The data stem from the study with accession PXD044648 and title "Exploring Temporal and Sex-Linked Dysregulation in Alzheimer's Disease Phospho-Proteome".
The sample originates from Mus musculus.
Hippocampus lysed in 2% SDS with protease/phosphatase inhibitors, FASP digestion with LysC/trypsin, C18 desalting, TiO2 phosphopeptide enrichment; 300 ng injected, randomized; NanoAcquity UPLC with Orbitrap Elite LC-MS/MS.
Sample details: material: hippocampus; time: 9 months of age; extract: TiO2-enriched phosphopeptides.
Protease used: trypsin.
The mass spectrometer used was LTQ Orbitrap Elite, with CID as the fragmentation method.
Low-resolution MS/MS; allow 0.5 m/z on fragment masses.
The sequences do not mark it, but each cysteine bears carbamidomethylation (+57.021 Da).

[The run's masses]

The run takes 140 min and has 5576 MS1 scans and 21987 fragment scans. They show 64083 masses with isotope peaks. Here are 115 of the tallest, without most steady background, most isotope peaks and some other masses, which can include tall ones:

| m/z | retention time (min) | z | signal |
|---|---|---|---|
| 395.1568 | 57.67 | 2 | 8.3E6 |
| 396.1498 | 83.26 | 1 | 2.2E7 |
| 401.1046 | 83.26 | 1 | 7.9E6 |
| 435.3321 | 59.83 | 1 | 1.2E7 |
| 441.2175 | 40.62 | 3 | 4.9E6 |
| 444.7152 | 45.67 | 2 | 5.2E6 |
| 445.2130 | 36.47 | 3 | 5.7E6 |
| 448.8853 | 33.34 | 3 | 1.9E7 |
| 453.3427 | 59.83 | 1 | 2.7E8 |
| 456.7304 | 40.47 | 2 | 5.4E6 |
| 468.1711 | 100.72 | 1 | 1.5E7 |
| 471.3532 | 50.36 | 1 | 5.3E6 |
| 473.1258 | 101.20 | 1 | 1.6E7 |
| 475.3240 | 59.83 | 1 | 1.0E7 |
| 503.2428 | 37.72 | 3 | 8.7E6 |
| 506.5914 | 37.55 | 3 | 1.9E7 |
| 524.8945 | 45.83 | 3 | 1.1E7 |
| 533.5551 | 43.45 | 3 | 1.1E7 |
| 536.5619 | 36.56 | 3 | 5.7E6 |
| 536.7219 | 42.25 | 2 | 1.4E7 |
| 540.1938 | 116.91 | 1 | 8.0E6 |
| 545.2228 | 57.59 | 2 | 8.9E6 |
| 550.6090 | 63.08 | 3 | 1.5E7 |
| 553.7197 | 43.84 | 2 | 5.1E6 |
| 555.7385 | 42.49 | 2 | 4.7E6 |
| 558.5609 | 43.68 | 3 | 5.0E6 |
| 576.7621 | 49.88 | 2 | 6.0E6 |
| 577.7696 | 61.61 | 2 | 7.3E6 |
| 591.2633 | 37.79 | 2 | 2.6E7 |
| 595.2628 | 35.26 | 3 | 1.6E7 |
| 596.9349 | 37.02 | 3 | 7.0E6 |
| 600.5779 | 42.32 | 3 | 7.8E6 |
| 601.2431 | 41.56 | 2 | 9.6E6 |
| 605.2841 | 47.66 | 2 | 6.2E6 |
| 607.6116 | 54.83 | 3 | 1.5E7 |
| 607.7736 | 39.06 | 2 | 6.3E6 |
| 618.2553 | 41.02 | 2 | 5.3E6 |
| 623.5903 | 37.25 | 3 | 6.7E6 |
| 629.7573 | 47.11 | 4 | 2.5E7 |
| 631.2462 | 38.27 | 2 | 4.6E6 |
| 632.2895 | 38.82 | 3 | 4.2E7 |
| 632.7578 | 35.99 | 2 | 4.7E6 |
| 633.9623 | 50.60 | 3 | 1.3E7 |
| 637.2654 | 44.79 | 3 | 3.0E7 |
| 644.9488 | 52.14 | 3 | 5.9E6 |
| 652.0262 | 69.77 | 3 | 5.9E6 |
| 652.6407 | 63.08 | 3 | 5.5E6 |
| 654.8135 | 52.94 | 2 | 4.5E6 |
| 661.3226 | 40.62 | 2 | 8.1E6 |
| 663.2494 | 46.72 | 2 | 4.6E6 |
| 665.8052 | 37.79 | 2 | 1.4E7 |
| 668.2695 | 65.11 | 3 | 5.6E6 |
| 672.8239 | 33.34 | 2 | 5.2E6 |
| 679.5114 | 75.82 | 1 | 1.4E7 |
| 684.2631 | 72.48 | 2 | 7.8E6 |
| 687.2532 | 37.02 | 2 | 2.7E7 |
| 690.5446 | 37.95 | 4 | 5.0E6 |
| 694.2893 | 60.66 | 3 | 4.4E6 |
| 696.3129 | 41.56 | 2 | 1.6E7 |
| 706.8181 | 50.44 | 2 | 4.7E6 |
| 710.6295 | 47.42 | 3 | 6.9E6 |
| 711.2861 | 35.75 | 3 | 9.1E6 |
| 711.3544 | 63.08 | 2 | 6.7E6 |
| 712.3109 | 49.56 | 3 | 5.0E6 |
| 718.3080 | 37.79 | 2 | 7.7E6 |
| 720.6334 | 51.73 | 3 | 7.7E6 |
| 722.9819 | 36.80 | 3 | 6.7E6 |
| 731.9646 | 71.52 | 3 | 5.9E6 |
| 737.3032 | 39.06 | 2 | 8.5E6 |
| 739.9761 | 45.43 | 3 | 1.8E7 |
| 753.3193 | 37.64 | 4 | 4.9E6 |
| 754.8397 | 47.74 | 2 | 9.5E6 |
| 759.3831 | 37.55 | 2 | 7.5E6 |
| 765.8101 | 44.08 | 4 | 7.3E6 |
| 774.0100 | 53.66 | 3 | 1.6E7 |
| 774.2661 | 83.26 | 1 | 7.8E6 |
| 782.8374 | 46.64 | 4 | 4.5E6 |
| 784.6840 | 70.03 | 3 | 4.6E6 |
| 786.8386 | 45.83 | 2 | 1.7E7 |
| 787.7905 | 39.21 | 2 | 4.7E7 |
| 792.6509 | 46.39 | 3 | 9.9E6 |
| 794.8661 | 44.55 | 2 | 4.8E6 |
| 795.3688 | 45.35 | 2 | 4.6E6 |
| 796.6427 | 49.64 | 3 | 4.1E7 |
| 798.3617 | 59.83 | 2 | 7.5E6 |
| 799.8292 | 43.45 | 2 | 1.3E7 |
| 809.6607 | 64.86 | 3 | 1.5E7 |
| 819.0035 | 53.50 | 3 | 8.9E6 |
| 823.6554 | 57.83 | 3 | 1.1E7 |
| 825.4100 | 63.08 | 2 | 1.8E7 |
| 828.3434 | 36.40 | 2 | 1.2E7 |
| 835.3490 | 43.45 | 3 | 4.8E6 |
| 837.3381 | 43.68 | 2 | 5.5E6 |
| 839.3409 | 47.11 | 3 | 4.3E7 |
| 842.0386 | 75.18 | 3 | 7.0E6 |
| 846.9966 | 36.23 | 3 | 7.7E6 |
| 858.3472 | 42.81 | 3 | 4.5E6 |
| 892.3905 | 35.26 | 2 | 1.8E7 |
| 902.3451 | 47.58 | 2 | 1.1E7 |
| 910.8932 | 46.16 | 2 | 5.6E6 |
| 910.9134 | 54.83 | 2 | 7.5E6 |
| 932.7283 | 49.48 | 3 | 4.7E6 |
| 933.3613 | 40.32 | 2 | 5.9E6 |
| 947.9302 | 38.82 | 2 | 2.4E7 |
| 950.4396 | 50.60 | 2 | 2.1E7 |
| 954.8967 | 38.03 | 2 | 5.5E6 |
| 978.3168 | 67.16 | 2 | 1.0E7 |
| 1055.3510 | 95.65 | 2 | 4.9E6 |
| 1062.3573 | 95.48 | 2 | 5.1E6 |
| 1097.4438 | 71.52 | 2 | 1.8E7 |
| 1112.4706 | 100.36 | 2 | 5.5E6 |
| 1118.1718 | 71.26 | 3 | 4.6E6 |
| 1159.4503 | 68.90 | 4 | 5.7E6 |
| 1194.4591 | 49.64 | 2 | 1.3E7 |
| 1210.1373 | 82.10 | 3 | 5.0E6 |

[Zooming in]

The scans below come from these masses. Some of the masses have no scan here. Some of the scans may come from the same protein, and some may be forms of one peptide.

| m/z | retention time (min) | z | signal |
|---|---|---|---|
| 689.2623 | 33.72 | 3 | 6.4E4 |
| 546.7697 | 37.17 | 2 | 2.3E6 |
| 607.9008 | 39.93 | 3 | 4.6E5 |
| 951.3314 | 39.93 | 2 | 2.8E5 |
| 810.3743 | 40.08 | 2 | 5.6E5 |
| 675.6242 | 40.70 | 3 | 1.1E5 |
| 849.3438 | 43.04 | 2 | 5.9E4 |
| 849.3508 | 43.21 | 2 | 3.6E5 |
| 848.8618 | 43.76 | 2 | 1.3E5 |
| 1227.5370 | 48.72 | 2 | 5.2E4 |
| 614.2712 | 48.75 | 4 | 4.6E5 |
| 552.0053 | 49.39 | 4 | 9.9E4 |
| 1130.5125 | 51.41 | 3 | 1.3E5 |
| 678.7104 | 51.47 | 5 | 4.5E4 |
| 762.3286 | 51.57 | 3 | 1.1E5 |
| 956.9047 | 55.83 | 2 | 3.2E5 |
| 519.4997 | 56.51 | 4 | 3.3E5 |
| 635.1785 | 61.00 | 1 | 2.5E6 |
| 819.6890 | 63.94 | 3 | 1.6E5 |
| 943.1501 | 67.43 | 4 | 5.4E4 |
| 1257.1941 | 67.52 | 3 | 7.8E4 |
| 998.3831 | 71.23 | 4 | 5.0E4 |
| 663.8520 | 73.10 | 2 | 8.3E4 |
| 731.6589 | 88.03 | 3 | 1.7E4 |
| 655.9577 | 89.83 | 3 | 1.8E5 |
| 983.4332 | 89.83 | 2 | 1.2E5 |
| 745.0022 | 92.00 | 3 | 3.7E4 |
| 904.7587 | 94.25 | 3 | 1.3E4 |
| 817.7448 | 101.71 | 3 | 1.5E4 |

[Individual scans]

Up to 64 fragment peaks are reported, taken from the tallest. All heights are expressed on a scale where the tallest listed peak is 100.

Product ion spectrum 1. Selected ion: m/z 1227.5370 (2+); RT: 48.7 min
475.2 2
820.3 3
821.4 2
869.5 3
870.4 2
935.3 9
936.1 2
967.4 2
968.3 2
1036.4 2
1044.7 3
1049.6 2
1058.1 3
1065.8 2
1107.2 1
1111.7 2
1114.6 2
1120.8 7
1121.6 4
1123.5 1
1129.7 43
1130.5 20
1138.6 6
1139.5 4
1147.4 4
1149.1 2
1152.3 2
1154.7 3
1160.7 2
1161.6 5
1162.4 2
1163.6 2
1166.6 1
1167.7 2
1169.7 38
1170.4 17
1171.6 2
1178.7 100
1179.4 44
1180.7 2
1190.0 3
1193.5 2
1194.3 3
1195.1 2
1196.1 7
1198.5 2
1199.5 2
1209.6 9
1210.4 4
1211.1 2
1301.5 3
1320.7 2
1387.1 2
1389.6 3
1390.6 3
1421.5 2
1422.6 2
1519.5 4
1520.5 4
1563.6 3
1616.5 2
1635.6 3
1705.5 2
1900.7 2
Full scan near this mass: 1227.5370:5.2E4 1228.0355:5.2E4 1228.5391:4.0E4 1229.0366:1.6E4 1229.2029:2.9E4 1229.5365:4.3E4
Peak identities:
* 475.2 = y4
* 967.4 = y8
* 1519.5 = y13
* 820.3 = b8
* 935.3 = b9 +D
* 869.5 = y8-98
* 1036.4 = y9-98
* 1421.5 = y13-98
* 1058.1 = y20-98^2+
* 1147.4 = b12-17
* 1389.6 = b14-98
* 1178.7 = prec-98^2+
* 821.4 = b8 isotope
* 1390.6 = b14-98 isotope
* 1422.6 = y13-98 isotope
* 1520.5 = y13 isotope
Top hit: LQHTGPADDGATRS(ph)PS(ph)IDSIQK
Confidence: 0.55
Could also be: LQHTGPADDGATRS(ph)PSIDS(ph)IQK (prob. 0.30)
Too few site-determining ions to place the modification firmly.
Protein: Plakophilin-4 (Pkp4, Q68FH0)

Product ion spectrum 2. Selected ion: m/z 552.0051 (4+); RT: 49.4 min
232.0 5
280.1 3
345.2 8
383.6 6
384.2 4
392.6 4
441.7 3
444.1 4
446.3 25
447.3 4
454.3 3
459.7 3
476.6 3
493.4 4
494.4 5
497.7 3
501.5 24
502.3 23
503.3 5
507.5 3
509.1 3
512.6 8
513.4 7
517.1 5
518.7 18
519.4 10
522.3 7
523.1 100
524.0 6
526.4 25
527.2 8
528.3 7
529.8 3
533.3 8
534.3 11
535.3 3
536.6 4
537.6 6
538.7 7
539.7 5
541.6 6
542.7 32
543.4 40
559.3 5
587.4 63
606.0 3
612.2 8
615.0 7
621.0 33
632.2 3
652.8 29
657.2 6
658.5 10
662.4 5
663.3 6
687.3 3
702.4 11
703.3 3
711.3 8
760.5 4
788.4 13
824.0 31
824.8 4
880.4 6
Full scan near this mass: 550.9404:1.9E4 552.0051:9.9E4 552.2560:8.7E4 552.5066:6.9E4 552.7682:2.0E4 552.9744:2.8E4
Peak identities:
* 232.0 = y2 +GR
* 345.2 = y3 +L
* 446.3 = y4 +T
* 559.3 = y5 +L
* 523.1 = y11^2+
* 587.4 = y12^2+ +Q
* 788.4 = b16^2+
* 824.0 = b17^2+ +A
* 880.4 = b18^2+ +L
* 621.0 = b19^3+ +T
* 662.4 = b14-98^2+
* 702.4 = b14-18^2+
* 447.3 = y4 isotope
Top hit: DAS(ph)PGRGSHSQSSSPGALTLGR
Confidence: 0.35
Could also be: DASPGRGSHSQSSS(ph)PGALTLGR (prob. 0.15); DASPGRGSHSQS(ph)SSPGALTLGR (prob. 0.15); DASPGRGSHSQSS(ph)SPGALTLGR (prob. 0.10)
Too few site-determining ions to place the modification firmly.
Protein: Synapsin-1 (Syn1, O88935), if the peptide is right

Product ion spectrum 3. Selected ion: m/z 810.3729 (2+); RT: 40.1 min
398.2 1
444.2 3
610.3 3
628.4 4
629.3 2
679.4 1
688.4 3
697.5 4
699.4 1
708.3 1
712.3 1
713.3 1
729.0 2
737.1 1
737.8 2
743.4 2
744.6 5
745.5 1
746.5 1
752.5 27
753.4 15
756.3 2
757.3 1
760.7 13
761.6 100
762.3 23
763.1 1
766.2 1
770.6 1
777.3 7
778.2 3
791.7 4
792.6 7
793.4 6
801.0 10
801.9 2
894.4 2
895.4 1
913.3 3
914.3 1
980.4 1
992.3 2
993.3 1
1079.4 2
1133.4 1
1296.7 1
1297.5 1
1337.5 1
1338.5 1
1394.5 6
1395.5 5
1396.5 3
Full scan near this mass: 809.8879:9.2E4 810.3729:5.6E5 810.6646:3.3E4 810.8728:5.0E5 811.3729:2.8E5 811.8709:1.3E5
Peak identities: no ion series assigned
Top hit: no reliable match

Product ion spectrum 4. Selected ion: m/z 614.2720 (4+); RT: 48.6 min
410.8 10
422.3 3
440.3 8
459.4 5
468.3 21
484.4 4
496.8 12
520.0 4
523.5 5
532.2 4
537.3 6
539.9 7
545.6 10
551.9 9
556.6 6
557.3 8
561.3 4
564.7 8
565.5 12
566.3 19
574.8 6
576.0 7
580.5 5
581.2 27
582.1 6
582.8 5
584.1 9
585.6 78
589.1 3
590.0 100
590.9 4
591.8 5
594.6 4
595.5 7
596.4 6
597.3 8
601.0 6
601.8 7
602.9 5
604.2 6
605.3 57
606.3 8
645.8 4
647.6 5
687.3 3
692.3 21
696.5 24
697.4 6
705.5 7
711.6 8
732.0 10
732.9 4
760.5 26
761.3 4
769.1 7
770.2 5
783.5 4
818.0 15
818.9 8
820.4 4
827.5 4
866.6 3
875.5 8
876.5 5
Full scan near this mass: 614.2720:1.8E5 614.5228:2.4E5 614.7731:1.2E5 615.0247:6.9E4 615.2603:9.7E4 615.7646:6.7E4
Peak identities:
* 696.5 = y11^2+
* 732.0 = y12^2+ +A
* 760.5 = y13^2+ +G
* 818.0 = y14^2+ +D
* 875.5 = y15^2+ +D
* 584.1 = y15^3+
* 537.3 = b5
* 705.5 = b7 +PA
* 820.4 = b8 +D
* 410.8 = b8^2+
* 468.3 = b9^2+ +D
* 827.5 = b16-98^2+
* 496.8 = b10^2+ or b14^3+
* 590.0 = prec-98^4+
Top hit: LQHTGPADDGATRS(ph)PS(ph)IDSIQK
Confidence: 0.40
Could also be: LQHTGPADDGATRS(ph)PSIDS(ph)IQK (prob. 0.40); LQHTGPADDGATRSPS(ph)IDS(ph)IQK (prob. 0.10); LQHTGPADDGAT(ph)RS(ph)PSIDSIQK (prob. 0.05)
Too few site-determining ions to place the modification firmly.
Protein: Plakophilin-4 (Pkp4, Q68FH0)

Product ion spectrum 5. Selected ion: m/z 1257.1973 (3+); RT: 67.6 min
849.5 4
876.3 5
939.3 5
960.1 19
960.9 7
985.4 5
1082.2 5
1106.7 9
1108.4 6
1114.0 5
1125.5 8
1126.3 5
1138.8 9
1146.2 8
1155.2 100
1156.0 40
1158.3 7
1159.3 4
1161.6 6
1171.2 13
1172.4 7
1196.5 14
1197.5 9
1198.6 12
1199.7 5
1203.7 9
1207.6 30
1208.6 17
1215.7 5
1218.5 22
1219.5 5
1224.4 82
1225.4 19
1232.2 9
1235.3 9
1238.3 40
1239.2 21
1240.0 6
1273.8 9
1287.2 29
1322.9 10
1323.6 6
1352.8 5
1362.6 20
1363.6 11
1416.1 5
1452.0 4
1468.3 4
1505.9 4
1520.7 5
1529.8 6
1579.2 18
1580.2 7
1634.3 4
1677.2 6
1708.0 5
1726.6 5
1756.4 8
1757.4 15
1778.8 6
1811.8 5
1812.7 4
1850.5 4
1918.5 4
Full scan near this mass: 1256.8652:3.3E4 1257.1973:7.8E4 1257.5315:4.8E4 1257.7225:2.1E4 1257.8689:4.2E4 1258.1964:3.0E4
Peak identities:
* 960.1 = y17^2+
* 1106.7 = y20^2+ +PPV
* 1155.2 = y21^2+ +P
* 1287.2 = y23^2+ +PS(ph)
* 1322.9 = y24^2+ +A
* 1203.7 = y33^3+
* 939.3 = b9
* 1125.5 = b10 +W
* 1196.5 = b11 +A
* 1811.8 = b33^2+
* 1529.8 = y29-98^2+
* 1362.6 = b13-98
* 960.9 = b19-98^2+
* 1138.8 = y32-98^3+ or y31^3+
* 1171.2 = y32^3+ or y33-98^3+
* 1238.3 = y23-98^2+ or y22^2+
* 1273.8 = y24-98^2+ or b24^2+
* 1224.4 = prec-98^3+
* 1126.3 = b10 isotope
* 1197.5 = b11 isotope
* 1363.6 = b13-98 isotope
Top hit: CPPEEPASAWAPS(ph)PPPVPAPSSKEEEEEEEEGDK selected as M+1
Confidence: 0.90
Protein: Sickle tail protein (Skt, A2AQ25)

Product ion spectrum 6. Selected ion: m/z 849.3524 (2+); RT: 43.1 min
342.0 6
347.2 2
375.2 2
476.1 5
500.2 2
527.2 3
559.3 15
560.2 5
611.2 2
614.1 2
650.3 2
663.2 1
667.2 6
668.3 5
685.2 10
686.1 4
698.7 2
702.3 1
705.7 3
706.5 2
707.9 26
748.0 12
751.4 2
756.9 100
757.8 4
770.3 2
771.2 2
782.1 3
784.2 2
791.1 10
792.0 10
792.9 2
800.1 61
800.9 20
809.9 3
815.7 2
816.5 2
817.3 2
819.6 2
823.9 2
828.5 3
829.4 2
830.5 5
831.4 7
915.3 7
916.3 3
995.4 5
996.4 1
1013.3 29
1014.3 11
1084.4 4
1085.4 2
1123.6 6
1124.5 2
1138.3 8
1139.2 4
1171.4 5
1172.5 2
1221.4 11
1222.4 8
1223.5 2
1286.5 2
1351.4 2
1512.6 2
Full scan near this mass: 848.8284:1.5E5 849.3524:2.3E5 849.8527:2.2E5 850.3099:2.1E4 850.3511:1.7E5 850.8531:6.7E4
Peak identities:
* 347.2 = y3 +SLK
* 476.1 = y4 +E
* 1013.3 = y9
* 1084.4 = y10 +A
* 1171.4 = y11 +S
* 1286.5 = y12 +D
* 1512.6 = y14 +PE
* 756.9 = y14^2+
* 527.2 = b5
* 614.1 = b6 +S
* 685.2 = b7 +A
* 782.1 = b8 +P
* 1351.4 = b13
* 915.3 = y9-98
* 707.9 = y14-98^2+
* 748.0 = y14-18^2+
* 667.2 = b7-18
* 800.1 = prec-98^2+
* 686.1 = b7 isotope
* 1014.3 = y9 isotope
* 1085.4 = y10 isotope
* 1172.5 = y11 isotope
Top hit: NAPEDSAPSGS(ph)EESLK
Confidence: 0.60
Could also be: NAPEDSAPS(ph)GSEESLK (prob. 0.30)
Too few site-determining ions to place the modification firmly.
Protein: Receptor-type tyrosine-protein phosphatase zeta (Ptprz1, B9EKR1)

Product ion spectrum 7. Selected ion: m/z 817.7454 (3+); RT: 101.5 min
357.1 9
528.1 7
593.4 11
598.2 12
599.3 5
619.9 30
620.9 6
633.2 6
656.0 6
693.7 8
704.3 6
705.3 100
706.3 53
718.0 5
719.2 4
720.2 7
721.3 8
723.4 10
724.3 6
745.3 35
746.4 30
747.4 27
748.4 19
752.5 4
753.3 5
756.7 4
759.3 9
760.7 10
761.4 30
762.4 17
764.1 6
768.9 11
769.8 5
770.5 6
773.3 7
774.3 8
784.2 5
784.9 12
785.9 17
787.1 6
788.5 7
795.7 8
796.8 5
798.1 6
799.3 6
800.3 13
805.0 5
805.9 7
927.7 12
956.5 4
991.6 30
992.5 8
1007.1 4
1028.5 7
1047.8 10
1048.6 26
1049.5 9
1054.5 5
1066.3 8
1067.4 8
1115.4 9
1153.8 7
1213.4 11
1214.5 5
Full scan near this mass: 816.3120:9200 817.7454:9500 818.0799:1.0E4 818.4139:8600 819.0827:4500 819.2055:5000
Peak identities:
* 357.1 = y3 +PIK
* 598.2 = y6 +GAI
* 1028.5 = y10
* 619.9 = y12^2+ +PI
* 693.7 = y13^2+ +F
* 1066.3 = b9
* 1213.4 = b10 +F
* 927.7 = b16^2+
* 991.6 = b18^2+ +GA
* 1067.4 = y19-18^2+
* 1115.4 = b10-98
* 1047.8 = b20-98^2+ or b19^2+
* 784.9 = prec-98^3+
* 599.3 = y6 isotope
* 1214.5 = b10 isotope
Top hit: VIST(ph)PPT(ph)PIFPISDDIGAIPIK
Confidence: 0.45
Could also be: VIS(ph)TPPT(ph)PIFPISDDIGAIPIK (prob. 0.25); VIS(ph)T(ph)PPTPIFPISDDIGAIPIK (prob. 0.20)
Too few site-determining ions to place the modification firmly.
Protein: Receptor-type tyrosine-protein phosphatase zeta (Ptprz1, B9EKR1)

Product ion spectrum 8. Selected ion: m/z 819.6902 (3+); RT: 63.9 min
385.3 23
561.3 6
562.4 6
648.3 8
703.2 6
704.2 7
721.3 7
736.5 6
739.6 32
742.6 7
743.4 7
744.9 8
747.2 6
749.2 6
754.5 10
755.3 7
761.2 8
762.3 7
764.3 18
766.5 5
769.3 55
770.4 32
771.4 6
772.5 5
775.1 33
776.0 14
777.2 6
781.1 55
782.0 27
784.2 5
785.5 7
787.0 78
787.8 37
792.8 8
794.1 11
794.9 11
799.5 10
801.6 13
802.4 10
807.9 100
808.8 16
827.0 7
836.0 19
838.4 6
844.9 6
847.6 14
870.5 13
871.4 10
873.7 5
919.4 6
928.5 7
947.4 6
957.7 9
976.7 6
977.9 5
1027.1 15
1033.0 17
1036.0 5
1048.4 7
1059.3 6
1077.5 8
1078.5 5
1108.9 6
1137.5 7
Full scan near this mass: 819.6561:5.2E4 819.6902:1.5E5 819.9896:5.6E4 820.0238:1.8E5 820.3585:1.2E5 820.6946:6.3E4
Peak identities:
* 769.3 = y7
* 385.3 = y7^2+
* 870.5 = y8 +T
* 847.6 = y15^2+
* 1036.0 = y18^2+ +S(ph)PI
* 764.3 = b7
* 1027.1 = y18-18^2+
* 836.0 = b15-18^2+
* 787.0 = prec-98^3+
* 770.4 = y7 isotope
Top hit: DVATS(ph)PIS(ph)PTENNTTPPDALTR
Confidence: 0.35
Could also be: DVATS(ph)PISPT(ph)ENNTTPPDALTR (prob. 0.10); DVATS(ph)PISPTENNT(ph)TPPDALTR (prob. 0.05)
Too few site-determining ions to place the modification firmly.
Protein: non-specific serine/threonine protein kinase (Pak1, G5E884), if the peptide is right

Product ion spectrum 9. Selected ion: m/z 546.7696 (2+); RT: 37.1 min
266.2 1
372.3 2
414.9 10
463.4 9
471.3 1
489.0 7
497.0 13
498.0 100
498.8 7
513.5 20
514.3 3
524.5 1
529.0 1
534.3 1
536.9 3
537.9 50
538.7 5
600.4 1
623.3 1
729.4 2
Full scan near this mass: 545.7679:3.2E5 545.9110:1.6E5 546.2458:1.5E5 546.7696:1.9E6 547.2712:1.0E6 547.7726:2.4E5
Peak identities:
* 471.3 = b4
* 600.4 = b5 +E
* 729.4 = b6 +E
* 537.9 = prec-18^2+
Top hit: KLQTEEGCK
Confidence: 0.90
Protein: Cytochrome P450 1B1 (Cyp1b1, Q64429)

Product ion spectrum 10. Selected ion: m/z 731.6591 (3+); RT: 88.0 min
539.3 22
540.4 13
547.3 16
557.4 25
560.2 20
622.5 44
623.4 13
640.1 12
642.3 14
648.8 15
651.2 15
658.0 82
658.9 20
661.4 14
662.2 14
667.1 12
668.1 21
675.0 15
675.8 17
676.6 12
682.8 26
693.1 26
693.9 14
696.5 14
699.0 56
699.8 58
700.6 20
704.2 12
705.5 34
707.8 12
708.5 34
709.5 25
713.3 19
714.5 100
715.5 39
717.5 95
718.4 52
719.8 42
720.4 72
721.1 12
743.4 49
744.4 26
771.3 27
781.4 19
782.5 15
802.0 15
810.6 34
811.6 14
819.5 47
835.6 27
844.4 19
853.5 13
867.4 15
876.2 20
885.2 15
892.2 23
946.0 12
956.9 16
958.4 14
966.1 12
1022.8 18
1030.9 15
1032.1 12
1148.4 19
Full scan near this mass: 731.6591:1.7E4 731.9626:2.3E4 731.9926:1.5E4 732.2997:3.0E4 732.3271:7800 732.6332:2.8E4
Peak identities:
* 622.5 = y12^2+
* 658.0 = y13^2+ +A
* 714.5 = y14^2+ +L
* 835.6 = y16^2+ +EL
* 885.2 = y17^2+ +V
* 781.4 = b8-98
* 699.0 = prec-98^3+
Top hit: S(ph)GSIVELLAGGGSSCS(ph)PVLSR
Confidence: 0.30
Could also be: SGS(ph)IVELLAGGGSSCS(ph)PVLSR (prob. 0.25); S(ph)GSIVELLAGGGSSCSPVLS(ph)R (prob. 0.15); SGS(ph)IVELLAGGGSSCSPVLS(ph)R (prob. 0.10)
Too few site-determining ions to place the modification firmly.
Protein: Huntingtin (Htt, P42859), if the peptide is right

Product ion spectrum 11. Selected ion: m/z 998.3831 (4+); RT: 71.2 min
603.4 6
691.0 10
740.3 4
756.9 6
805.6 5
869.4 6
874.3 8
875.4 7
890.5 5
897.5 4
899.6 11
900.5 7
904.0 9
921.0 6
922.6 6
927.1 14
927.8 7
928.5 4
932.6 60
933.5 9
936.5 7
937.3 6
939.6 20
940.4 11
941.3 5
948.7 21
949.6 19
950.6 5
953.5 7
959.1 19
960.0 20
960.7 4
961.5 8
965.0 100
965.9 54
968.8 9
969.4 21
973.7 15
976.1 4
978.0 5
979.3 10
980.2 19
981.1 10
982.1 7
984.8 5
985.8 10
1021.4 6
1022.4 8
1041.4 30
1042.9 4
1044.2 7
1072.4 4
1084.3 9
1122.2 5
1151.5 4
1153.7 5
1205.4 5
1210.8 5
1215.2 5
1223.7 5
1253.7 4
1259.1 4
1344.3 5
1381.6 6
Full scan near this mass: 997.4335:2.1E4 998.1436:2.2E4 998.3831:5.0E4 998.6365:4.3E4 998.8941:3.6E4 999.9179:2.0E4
Peak identities: no ion series assigned
Top hit: unknown

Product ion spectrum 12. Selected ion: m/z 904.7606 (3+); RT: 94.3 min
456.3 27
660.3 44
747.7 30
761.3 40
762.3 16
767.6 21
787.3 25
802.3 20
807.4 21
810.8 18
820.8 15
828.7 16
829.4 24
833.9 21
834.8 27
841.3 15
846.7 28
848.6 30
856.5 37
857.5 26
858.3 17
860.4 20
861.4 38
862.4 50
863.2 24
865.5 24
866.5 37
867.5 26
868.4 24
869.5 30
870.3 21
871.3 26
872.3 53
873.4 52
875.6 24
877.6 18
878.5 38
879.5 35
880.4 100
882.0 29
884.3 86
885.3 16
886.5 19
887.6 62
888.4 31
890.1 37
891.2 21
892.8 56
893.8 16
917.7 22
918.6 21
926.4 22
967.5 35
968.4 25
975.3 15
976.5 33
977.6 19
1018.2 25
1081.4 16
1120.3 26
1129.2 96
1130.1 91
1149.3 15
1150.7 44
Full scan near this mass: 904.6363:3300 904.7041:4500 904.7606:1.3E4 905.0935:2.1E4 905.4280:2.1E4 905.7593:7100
Peak identities:
* 660.3 = y6
* 761.3 = y7 +T
* 862.4 = y8 +T
* 967.5 = y17^2+
* 1129.2 = y20^2+ +PLL
* 456.3 = b4
* 878.5 = b8
* 869.5 = b15^2+
* 976.5 = b17^2+ +LT
* 860.4 = b8-18 or b15-18^2+
* 975.3 = y9 or y18-98^2+
* 872.3 = prec-98^3+
* 762.3 = y7 isotope
* 863.2 = y8 isotope
Top hit: ENVIPLLVTS(ph)NSDQFLTTPDGDEK
Confidence: 0.45
Could also be: ENVIPLLVTSNS(ph)DQFLTTPDGDEK (prob. 0.30); ENVIPLLVT(ph)SNSDQFLTTPDGDEK (prob. 0.15)
Too few site-determining ions to place the modification firmly.
Protein: Transmembrane anterior posterior transformation protein 1 (Tapt1, Q4VBD2)

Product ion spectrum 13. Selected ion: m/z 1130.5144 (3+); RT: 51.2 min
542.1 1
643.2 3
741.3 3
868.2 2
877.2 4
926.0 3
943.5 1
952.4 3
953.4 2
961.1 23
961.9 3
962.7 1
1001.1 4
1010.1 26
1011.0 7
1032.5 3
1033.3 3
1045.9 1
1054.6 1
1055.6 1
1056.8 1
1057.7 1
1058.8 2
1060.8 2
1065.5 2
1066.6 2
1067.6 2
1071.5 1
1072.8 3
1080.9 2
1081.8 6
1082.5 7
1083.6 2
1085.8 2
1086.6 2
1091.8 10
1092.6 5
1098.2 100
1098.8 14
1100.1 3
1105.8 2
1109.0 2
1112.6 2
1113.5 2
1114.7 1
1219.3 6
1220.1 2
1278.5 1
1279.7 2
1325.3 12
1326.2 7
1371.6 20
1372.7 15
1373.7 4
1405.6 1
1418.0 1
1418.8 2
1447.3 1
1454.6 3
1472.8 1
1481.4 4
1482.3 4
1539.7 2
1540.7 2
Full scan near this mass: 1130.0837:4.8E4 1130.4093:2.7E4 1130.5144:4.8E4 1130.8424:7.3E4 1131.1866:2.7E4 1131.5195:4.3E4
Peak identities:
* 741.3 = y7
* 926.0 = y17^2+
* 1010.1 = y19^2+ +PA
* 1067.6 = y20^2+ +D
* 1371.6 = b15
* 1105.8 = b23^2+
* 1219.3 = b25^2+ +AR
* 1325.3 = b27^2+ +PD
* 643.2 = y7-98
* 952.4 = y18-18^2+
* 961.1 = y19-98^2+
* 1001.1 = y19-18^2+
* 1481.4 = b31-98^2+
* 1098.2 = prec-98^3+
* 1372.7 = b15 isotope
Top hit: ASAPRPPPAPADGADPAPVEESEARPDGEGS(ph)PSK
Confidence: 0.75
Could also be: ASAPRPPPAPADGADPAPVEESEARPDGEGSPS(ph)K (prob. 0.15)
Too few site-determining ions to place the modification firmly.
Protein: Breakpoint cluster region protein (Bcr, Q6PAJ1)

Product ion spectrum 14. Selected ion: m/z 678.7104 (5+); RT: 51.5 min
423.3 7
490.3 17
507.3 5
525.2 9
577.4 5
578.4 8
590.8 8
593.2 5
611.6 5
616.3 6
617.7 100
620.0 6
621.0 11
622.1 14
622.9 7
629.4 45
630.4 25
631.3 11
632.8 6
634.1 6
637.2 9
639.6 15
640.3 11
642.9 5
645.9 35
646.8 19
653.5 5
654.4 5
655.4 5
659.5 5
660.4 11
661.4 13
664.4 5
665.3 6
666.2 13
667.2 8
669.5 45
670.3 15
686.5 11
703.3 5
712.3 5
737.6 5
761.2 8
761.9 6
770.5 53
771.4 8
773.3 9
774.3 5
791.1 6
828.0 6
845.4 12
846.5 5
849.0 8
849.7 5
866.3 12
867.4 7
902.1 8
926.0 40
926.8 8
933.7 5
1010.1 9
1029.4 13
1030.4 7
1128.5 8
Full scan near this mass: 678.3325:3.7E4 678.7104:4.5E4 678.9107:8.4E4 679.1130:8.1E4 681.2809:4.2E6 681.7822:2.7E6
Peak identities:
* 590.8 = y11^2+
* 926.0 = y17^2+
* 617.7 = y17^3+
* 1010.1 = y19^2+ +PA
* 845.4 = b9
* 1128.5 = b12 +PAD
* 686.5 = b15^2+ +GAD
* 770.5 = b17^2+ +PA
* 666.2 = y6-18
* 660.4 = b7-17
* 846.5 = b9 isotope
Top hit: ASAPRPPPAPADGADPAPVEESEARPDGEGS(ph)PSK
Confidence: 0.65
Could also be: ASAPRPPPAPADGADPAPVEES(ph)EARPDGEGSPSK (prob. 0.15); ASAPRPPPAPADGADPAPVEESEARPDGEGSPS(ph)K (prob. 0.10)
Too few site-determining ions to place the modification firmly.
Protein: Breakpoint cluster region protein (Bcr, Q6PAJ1)

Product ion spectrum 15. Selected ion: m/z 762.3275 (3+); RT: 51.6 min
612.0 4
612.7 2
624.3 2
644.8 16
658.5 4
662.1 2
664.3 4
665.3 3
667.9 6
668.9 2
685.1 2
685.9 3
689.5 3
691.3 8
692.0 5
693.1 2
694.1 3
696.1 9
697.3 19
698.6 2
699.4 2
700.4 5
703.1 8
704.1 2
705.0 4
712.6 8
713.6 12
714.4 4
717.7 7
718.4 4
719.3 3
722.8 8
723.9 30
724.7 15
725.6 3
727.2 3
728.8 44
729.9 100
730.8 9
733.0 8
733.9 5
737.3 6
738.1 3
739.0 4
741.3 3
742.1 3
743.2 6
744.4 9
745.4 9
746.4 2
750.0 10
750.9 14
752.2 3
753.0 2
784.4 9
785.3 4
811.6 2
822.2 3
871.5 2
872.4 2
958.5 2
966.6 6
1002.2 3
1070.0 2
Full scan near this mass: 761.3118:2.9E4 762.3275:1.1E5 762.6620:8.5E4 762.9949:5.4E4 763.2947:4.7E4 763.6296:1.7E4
Peak identities:
* 784.4 = y8
* 644.8 = y19^3+
* 723.9 = y21^3+ +AS(ph)
* 664.3 = b6
* 750.9 = b15-98^2+
* 871.5 = b18-98^2+
* 729.9 = prec-98^3+
* 785.3 = y8 isotope
Top hit: DAS(ph)PGRGSHSQSSS(ph)PGALTLGR
Confidence: 0.45
Could also be: DAS(ph)PGRGS(ph)HSQSSSPGALTLGR (prob. 0.15); DAS(ph)PGRGSHSQS(ph)SSPGALTLGR (prob. 0.10); DAS(ph)PGRGSHSQSS(ph)SPGALTLGR (prob. 0.10)
Too few site-determining ions to place the modification firmly.
Protein: Synapsin-1 (Syn1, O88935), if the peptide is right

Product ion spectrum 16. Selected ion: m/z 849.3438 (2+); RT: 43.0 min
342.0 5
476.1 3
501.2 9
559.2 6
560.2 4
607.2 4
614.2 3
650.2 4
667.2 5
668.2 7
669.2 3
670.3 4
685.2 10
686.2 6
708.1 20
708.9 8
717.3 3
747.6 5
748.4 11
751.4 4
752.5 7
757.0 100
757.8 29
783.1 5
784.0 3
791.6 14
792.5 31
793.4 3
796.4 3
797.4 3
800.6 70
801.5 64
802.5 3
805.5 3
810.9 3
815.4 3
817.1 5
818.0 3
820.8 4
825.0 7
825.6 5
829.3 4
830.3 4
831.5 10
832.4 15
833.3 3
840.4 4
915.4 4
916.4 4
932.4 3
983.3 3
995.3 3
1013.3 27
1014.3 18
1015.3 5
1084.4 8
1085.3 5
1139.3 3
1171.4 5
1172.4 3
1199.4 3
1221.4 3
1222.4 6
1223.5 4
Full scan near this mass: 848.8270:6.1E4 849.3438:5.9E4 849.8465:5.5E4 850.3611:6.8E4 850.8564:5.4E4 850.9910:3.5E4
Peak identities:
* 829.3 = y7
* 916.4 = y8 +S
* 1013.3 = y9 +P
* 1084.4 = y10 +A
* 1171.4 = y11 +S
* 757.0 = y14^2+ +PED
* 792.5 = y15^2+ +A
* 614.2 = b6
* 685.2 = b7 +A
* 1222.4 = b12
* 915.4 = y9-98
* 667.2 = b7-18
* 668.2 = b7-17
* 708.1 = y13^2+ or y14-98^2+
* 800.6 = prec-98^2+
* 669.2 = b7-17 isotope
* 686.2 = b7 isotope
* 1014.3 = y9 isotope
* 1085.3 = y10 isotope
* 1172.4 = y11 isotope
* 1223.5 = b12 isotope
Top hit: NAPEDSAPSGS(ph)EESLK
Confidence: 0.70
Could also be: NAPEDSAPS(ph)GSEESLK (prob. 0.30)
Too few site-determining ions to place the modification firmly.
Protein: Receptor-type tyrosine-protein phosphatase zeta (Ptprz1, B9EKR1)

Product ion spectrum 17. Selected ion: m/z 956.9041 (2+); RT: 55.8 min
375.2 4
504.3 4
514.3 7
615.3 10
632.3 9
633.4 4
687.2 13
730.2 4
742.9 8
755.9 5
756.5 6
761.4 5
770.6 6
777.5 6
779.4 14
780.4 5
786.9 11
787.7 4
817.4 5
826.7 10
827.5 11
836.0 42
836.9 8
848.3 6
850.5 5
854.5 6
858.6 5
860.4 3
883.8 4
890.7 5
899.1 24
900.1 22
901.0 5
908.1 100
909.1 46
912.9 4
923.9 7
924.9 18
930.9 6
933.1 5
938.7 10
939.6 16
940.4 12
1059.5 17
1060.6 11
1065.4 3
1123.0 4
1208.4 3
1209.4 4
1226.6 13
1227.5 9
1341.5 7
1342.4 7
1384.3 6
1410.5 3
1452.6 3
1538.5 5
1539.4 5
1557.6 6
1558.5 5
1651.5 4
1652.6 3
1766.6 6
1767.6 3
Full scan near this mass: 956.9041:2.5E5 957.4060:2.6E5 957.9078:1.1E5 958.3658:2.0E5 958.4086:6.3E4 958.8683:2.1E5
Peak identities:
* 375.2 = y3 +LDK
* 504.3 = y4 +E
* 632.3 = y5 +Q
* 761.4 = y6 +E
* 848.3 = y7 +S
* 1059.5 = y9 +PN
* 1226.6 = y10 +S(ph)
* 1341.5 = y11 +D
* 1557.6 = y13 +SE
* 779.4 = y13^2+
* 836.0 = y14^2+ +L
* 687.2 = b6
* 1065.4 = b9 +S(ph)PN
* 1538.5 = b13
* 1651.5 = b14 +L
* 1766.6 = b15 +D
* 615.3 = y5-17
* 1208.4 = y10-18
* 1209.4 = y10-17
* 1452.6 = y12-18
* 786.9 = y14-98^2+
* 756.5 = b7-98
* 908.1 = prec-98^2+
* 633.4 = y5 isotope
* 1060.6 = y9 isotope
* 1227.5 = y10 isotope
* 1342.4 = y11 isotope
* 1558.5 = y13 isotope
* 1767.6 = b15 isotope
Top hit: LELSEDS(ph)PNSEQELDK
Confidence: 0.99
Protein: Sickle tail protein (Skt, A2AQ25)

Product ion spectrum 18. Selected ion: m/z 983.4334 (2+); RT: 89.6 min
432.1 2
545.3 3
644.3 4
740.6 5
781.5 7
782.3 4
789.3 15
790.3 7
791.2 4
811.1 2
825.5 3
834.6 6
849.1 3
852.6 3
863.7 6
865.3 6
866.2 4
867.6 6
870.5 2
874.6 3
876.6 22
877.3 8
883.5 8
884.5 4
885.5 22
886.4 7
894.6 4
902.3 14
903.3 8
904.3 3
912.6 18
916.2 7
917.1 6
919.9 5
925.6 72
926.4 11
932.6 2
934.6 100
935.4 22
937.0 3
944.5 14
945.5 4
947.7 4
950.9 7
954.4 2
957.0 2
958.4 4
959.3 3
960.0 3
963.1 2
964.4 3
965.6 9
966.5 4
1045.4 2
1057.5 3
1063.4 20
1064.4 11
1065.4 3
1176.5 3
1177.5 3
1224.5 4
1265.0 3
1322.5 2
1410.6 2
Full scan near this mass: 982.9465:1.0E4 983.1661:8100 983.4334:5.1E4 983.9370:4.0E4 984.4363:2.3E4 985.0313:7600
Peak identities:
* 432.1 = y4
* 545.3 = y5 +L
* 781.5 = y7 +HV
* 944.5 = y8 +Y
* 1057.5 = y9 +L
* 1410.6 = y12 +GES(ph)
* 789.3 = y13^2+ +S(ph)
* 883.5 = y15^2+ +ST
* 1322.5 = b11
* 934.6 = prec-98^2+
* 782.3 = y7 isotope
* 945.5 = y8 isotope
Top hit: SLSTS(ph)GES(ph)LYHVLGLDK
Confidence: 0.85
Could also be: SLS(ph)TSGES(ph)LYHVLGLDK (prob. 0.10)
Too few site-determining ions to place the modification firmly.
Protein: DnaJ homolog subfamily C member 5 (Dnajc5, P60904)

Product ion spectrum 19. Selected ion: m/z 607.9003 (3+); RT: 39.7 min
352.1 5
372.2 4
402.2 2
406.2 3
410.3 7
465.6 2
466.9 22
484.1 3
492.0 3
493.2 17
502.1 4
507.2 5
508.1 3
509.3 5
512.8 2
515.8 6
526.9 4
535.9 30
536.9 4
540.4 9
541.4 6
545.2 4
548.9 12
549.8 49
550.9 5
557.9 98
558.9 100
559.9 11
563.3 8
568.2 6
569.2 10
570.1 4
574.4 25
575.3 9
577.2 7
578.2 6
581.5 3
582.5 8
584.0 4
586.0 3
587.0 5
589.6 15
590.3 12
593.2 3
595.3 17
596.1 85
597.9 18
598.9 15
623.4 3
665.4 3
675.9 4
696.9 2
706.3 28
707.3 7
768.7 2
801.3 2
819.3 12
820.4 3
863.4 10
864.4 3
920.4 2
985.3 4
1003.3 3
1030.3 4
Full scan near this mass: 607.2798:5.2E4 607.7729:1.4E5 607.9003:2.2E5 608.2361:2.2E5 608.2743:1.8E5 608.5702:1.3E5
Peak identities:
* 577.2 = y5
* 706.3 = y6 +E
* 819.3 = y7 +I
* 920.4 = y8 +T
* 801.3 = b7
* 1003.3 = b9 +TT
* 558.9 = b10^2+ +I
* 493.2 = b9-18^2+
* 549.8 = b10-18^2+
* 574.4 = b11-98^2+
* 707.3 = y6 isotope
* 820.4 = y7 isotope
Top hit: ESS(ph)DSTNTTIEDEDAK
Confidence: 0.35
Could also be: ES(ph)SDSTNTTIEDEDAK (prob. 0.30); ESSDS(ph)TNTTIEDEDAK (prob. 0.20)
Too few site-determining ions to place the modification firmly.
Protein: Calcium/calmodulin-dependent protein kinase type II subunit beta (Camk2b, P28652)

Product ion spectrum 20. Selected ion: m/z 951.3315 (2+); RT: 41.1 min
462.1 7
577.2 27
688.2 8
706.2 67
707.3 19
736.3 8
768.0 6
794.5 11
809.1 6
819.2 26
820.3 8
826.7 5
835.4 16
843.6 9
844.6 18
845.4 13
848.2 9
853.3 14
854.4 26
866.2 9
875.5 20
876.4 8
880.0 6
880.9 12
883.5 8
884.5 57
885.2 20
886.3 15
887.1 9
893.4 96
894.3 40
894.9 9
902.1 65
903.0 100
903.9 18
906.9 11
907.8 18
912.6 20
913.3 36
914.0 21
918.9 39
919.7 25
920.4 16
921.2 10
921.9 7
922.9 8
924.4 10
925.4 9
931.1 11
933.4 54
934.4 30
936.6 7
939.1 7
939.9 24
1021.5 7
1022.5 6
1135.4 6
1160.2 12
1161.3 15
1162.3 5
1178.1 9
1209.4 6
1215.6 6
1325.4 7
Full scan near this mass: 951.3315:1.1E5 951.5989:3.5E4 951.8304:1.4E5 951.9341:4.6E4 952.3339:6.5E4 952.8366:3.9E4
Peak identities:
* 462.1 = y4
* 577.2 = y5 +D
* 706.2 = y6 +E
* 819.2 = y7 +I
* 920.4 = y8 +T
* 1021.5 = y9 +T
* 1135.4 = y10 +N
* 1325.4 = b11
* 688.2 = y6-18
* 853.3 = a7
* 902.1 = prec-98^2+
* 707.3 = y6 isotope
* 820.3 = y7 isotope
* 921.2 = y8 isotope
Top hit: ESS(ph)DS(ph)TNTTIEDEDAK
Confidence: 0.35
Could also be: ESS(ph)DST(ph)NTTIEDEDAK (prob. 0.20); ES(ph)SDS(ph)TNTTIEDEDAK (prob. 0.15); ESSDS(ph)T(ph)NTTIEDEDAK (prob. 0.10)
Too few site-determining ions to place the modification firmly.
Protein: Calcium/calmodulin-dependent protein kinase type II subunit beta (Camk2b, P28652), if the peptide is right

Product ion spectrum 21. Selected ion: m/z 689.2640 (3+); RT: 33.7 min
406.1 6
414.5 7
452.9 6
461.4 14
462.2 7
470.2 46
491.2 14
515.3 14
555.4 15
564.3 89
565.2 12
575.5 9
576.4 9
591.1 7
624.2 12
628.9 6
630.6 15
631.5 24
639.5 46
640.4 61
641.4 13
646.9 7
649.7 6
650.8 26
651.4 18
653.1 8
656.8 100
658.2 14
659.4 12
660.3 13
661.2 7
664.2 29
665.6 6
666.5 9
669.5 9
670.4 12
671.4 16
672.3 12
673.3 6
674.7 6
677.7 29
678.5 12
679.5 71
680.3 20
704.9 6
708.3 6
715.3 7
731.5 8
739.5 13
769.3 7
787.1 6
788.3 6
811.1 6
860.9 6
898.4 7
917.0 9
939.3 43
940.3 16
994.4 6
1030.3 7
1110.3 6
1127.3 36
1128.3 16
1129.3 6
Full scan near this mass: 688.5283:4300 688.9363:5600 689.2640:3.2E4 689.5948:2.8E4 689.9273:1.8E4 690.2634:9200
Peak identities:
* 491.2 = y4
* 658.2 = y5 +S(ph)
* 787.1 = y6 +E
* 1030.3 = y8 +NE
* 1127.3 = y9 +P
* 564.3 = y9^2+
* 708.3 = y11^2+ +CQ
* 406.1 = b7^2+
* 939.3 = b8 +Q
* 470.2 = b8^2+
* 640.4 = b11^2+ +PNE
* 704.9 = b12^2+ +E
* 917.0 = b15^2+ +S(ph)PC
* 769.3 = y6-18
* 1110.3 = y9-17
* 515.3 = y9-98^2+
* 659.4 = y11-98^2+
* 462.2 = b4-18
* 739.5 = b13-98^2+
* 656.8 = prec-98^3+
* 940.3 = b8 isotope
* 1128.3 = y9 isotope
Top hit: VQHN(deam)GNCQPNEES(ph)PCSK
Confidence: 0.65
Could also be: VQHNGN(deam)CQPNEES(ph)PCSK (prob. 0.20)
Protein: Splicing regulatory glutamine/lysine-rich protein 1 (Srek1, Q8BZX4)

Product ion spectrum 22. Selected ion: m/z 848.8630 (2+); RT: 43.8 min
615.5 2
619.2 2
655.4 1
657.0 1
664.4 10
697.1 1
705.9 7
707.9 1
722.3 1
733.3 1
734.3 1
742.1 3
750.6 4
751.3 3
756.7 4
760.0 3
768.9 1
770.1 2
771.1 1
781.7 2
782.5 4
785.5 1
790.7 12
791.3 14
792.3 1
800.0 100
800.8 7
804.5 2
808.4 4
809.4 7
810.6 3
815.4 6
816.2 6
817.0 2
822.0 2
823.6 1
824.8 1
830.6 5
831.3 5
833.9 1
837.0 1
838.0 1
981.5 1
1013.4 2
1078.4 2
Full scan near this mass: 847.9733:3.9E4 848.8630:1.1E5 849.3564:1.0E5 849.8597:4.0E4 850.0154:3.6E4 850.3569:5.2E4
Peak identities:
* 619.2 = y5
* 1078.4 = b10
* 800.0 = prec-98^2+
Top hit: REGPIGGES(ph)DSEEVR
Confidence: 0.85
Protein: Microtubule cross-linking factor 3 (Mtcl3, Q6NZL0)

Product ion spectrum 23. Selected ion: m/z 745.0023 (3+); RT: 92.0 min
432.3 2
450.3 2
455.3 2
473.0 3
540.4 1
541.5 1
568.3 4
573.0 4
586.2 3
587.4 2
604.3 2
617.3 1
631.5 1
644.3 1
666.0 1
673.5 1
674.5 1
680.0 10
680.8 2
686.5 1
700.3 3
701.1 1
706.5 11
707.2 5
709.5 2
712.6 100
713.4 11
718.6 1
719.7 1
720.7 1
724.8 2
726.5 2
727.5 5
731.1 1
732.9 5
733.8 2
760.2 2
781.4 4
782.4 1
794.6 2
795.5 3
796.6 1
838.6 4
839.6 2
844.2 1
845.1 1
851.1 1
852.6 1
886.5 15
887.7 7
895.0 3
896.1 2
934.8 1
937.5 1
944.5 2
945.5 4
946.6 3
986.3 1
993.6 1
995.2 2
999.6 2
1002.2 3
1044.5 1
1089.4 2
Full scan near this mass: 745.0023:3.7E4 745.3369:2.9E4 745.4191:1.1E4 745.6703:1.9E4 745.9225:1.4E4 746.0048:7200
Peak identities:
* 781.4 = y7
* 944.5 = y8 +Y
* 473.0 = y8^2+
* 573.0 = y10^2+ +SL
* 795.5 = b13^2+
* 450.3 = b4-98
* 712.6 = prec-98^3+
* 782.4 = y7 isotope
Top hit: (pyro)-QRS(ph)LS(ph)TSGESLYHVLGLDK
Confidence: 0.55
Could also be: (pyro)-QRS(ph)LSTS(ph)GESLYHVLGLDK (prob. 0.20); (pyro)-QRS(ph)LST(ph)SGESLYHVLGLDK (prob. 0.05); (pyro)-QRSLS(ph)TS(ph)GESLYHVLGLDK (prob. 0.05)
Too few site-determining ions to place the modification firmly.
Protein: DnaJ homolog subfamily C member 5 (Dnajc5, P60904)

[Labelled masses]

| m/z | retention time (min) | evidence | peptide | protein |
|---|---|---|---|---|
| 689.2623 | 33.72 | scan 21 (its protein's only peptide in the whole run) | VQHN(deam)GNCQPNEES(ph)PCSK (uncertain) | Srek1 (rests on one peptide) |
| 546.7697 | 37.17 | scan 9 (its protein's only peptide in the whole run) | KLQTEEGCK | Cyp1b1 (rests on one peptide) |
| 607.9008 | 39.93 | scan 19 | ESS(ph)DSTNTTIEDEDAK (site uncertain) | Camk2b |
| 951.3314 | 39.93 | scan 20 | ESS(ph)DS(ph)TNTTIEDEDAK (only a guess) | Camk2b, if the peptide is right |
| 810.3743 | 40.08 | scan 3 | no label | - |
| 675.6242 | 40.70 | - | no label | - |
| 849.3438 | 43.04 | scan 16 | NAPEDSAPSGS(ph)EESLK (site uncertain) | Ptprz1 |
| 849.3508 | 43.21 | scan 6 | NAPEDSAPSGS(ph)EESLK (site uncertain) | Ptprz1 |
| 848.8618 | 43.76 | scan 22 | REGPIGGES(ph)DSEEVR | Mtcl3 |
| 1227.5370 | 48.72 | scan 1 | LQHTGPADDGATRS(ph)PS(ph)IDSIQK (site uncertain) | Pkp4 |
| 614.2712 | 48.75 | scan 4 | LQHTGPADDGATRS(ph)PS(ph)IDSIQK (site uncertain) | Pkp4 |
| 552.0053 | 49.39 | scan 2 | DAS(ph)PGRGSHSQSSSPGALTLGR (only a guess) | Syn1, if the peptide is right |
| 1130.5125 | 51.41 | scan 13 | ASAPRPPPAPADGADPAPVEESEARPDGEGS(ph)PSK (site uncertain) | Bcr |
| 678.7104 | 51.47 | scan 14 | ASAPRPPPAPADGADPAPVEESEARPDGEGS(ph)PSK (site uncertain) | Bcr |
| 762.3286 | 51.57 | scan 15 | DAS(ph)PGRGSHSQSSS(ph)PGALTLGR (only a guess) | Syn1, if the peptide is right |
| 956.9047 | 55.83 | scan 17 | LELSEDS(ph)PNSEQELDK | Skt |
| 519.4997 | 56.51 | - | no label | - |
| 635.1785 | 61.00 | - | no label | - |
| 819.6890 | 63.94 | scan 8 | DVATS(ph)PIS(ph)PTENNTTPPDALTR (only a guess) | Pak1, if the peptide is right |
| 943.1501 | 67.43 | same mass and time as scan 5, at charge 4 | CPPEEPASAWAPS(ph)PPPVPAPSSKEEEEEEEEGDK selected as M+1 | Skt |
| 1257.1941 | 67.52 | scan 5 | CPPEEPASAWAPS(ph)PPPVPAPSSKEEEEEEEEGDK selected as M+1 | Skt |
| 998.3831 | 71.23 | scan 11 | no label | - |
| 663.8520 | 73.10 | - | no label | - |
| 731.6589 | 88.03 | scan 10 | S(ph)GSIVELLAGGGSSCS(ph)PVLSR (only a guess) | Htt, if the peptide is right |
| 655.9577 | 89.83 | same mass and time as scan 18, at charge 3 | SLSTS(ph)GES(ph)LYHVLGLDK (site uncertain) | Dnajc5 |
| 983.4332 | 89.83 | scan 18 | SLSTS(ph)GES(ph)LYHVLGLDK (site uncertain) | Dnajc5 |
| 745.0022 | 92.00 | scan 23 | (pyro)-QRS(ph)LS(ph)TSGESLYHVLGLDK (site uncertain) | Dnajc5 |
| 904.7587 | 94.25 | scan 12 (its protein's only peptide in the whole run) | ENVIPLLVTS(ph)NSDQFLTTPDGDEK (site uncertain) | Tapt1 (rests on one peptide) |
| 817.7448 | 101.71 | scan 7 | VIST(ph)PPT(ph)PIFPISDDIGAIPIK (site uncertain) | Ptprz1 |

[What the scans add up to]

- Scans 5 and 17: 2 peptides of Sickle tail protein (Skt, A2AQ25). These scans cover residues 1029-1044 and 1101-1134 of its 1946 residues.
- Scans 6, 7 and 16: 2 peptides of Receptor-type tyrosine-protein phosphatase zeta (Ptprz1, B9EKR1). These scans cover residues 637-652 and 1678-1699 of its 2312 residues.
- Scans 18 and 23: 2 peptides of DnaJ homolog subfamily C member 5 (Dnajc5, P60904). These scans cover residues 6-24 of its 198 residues.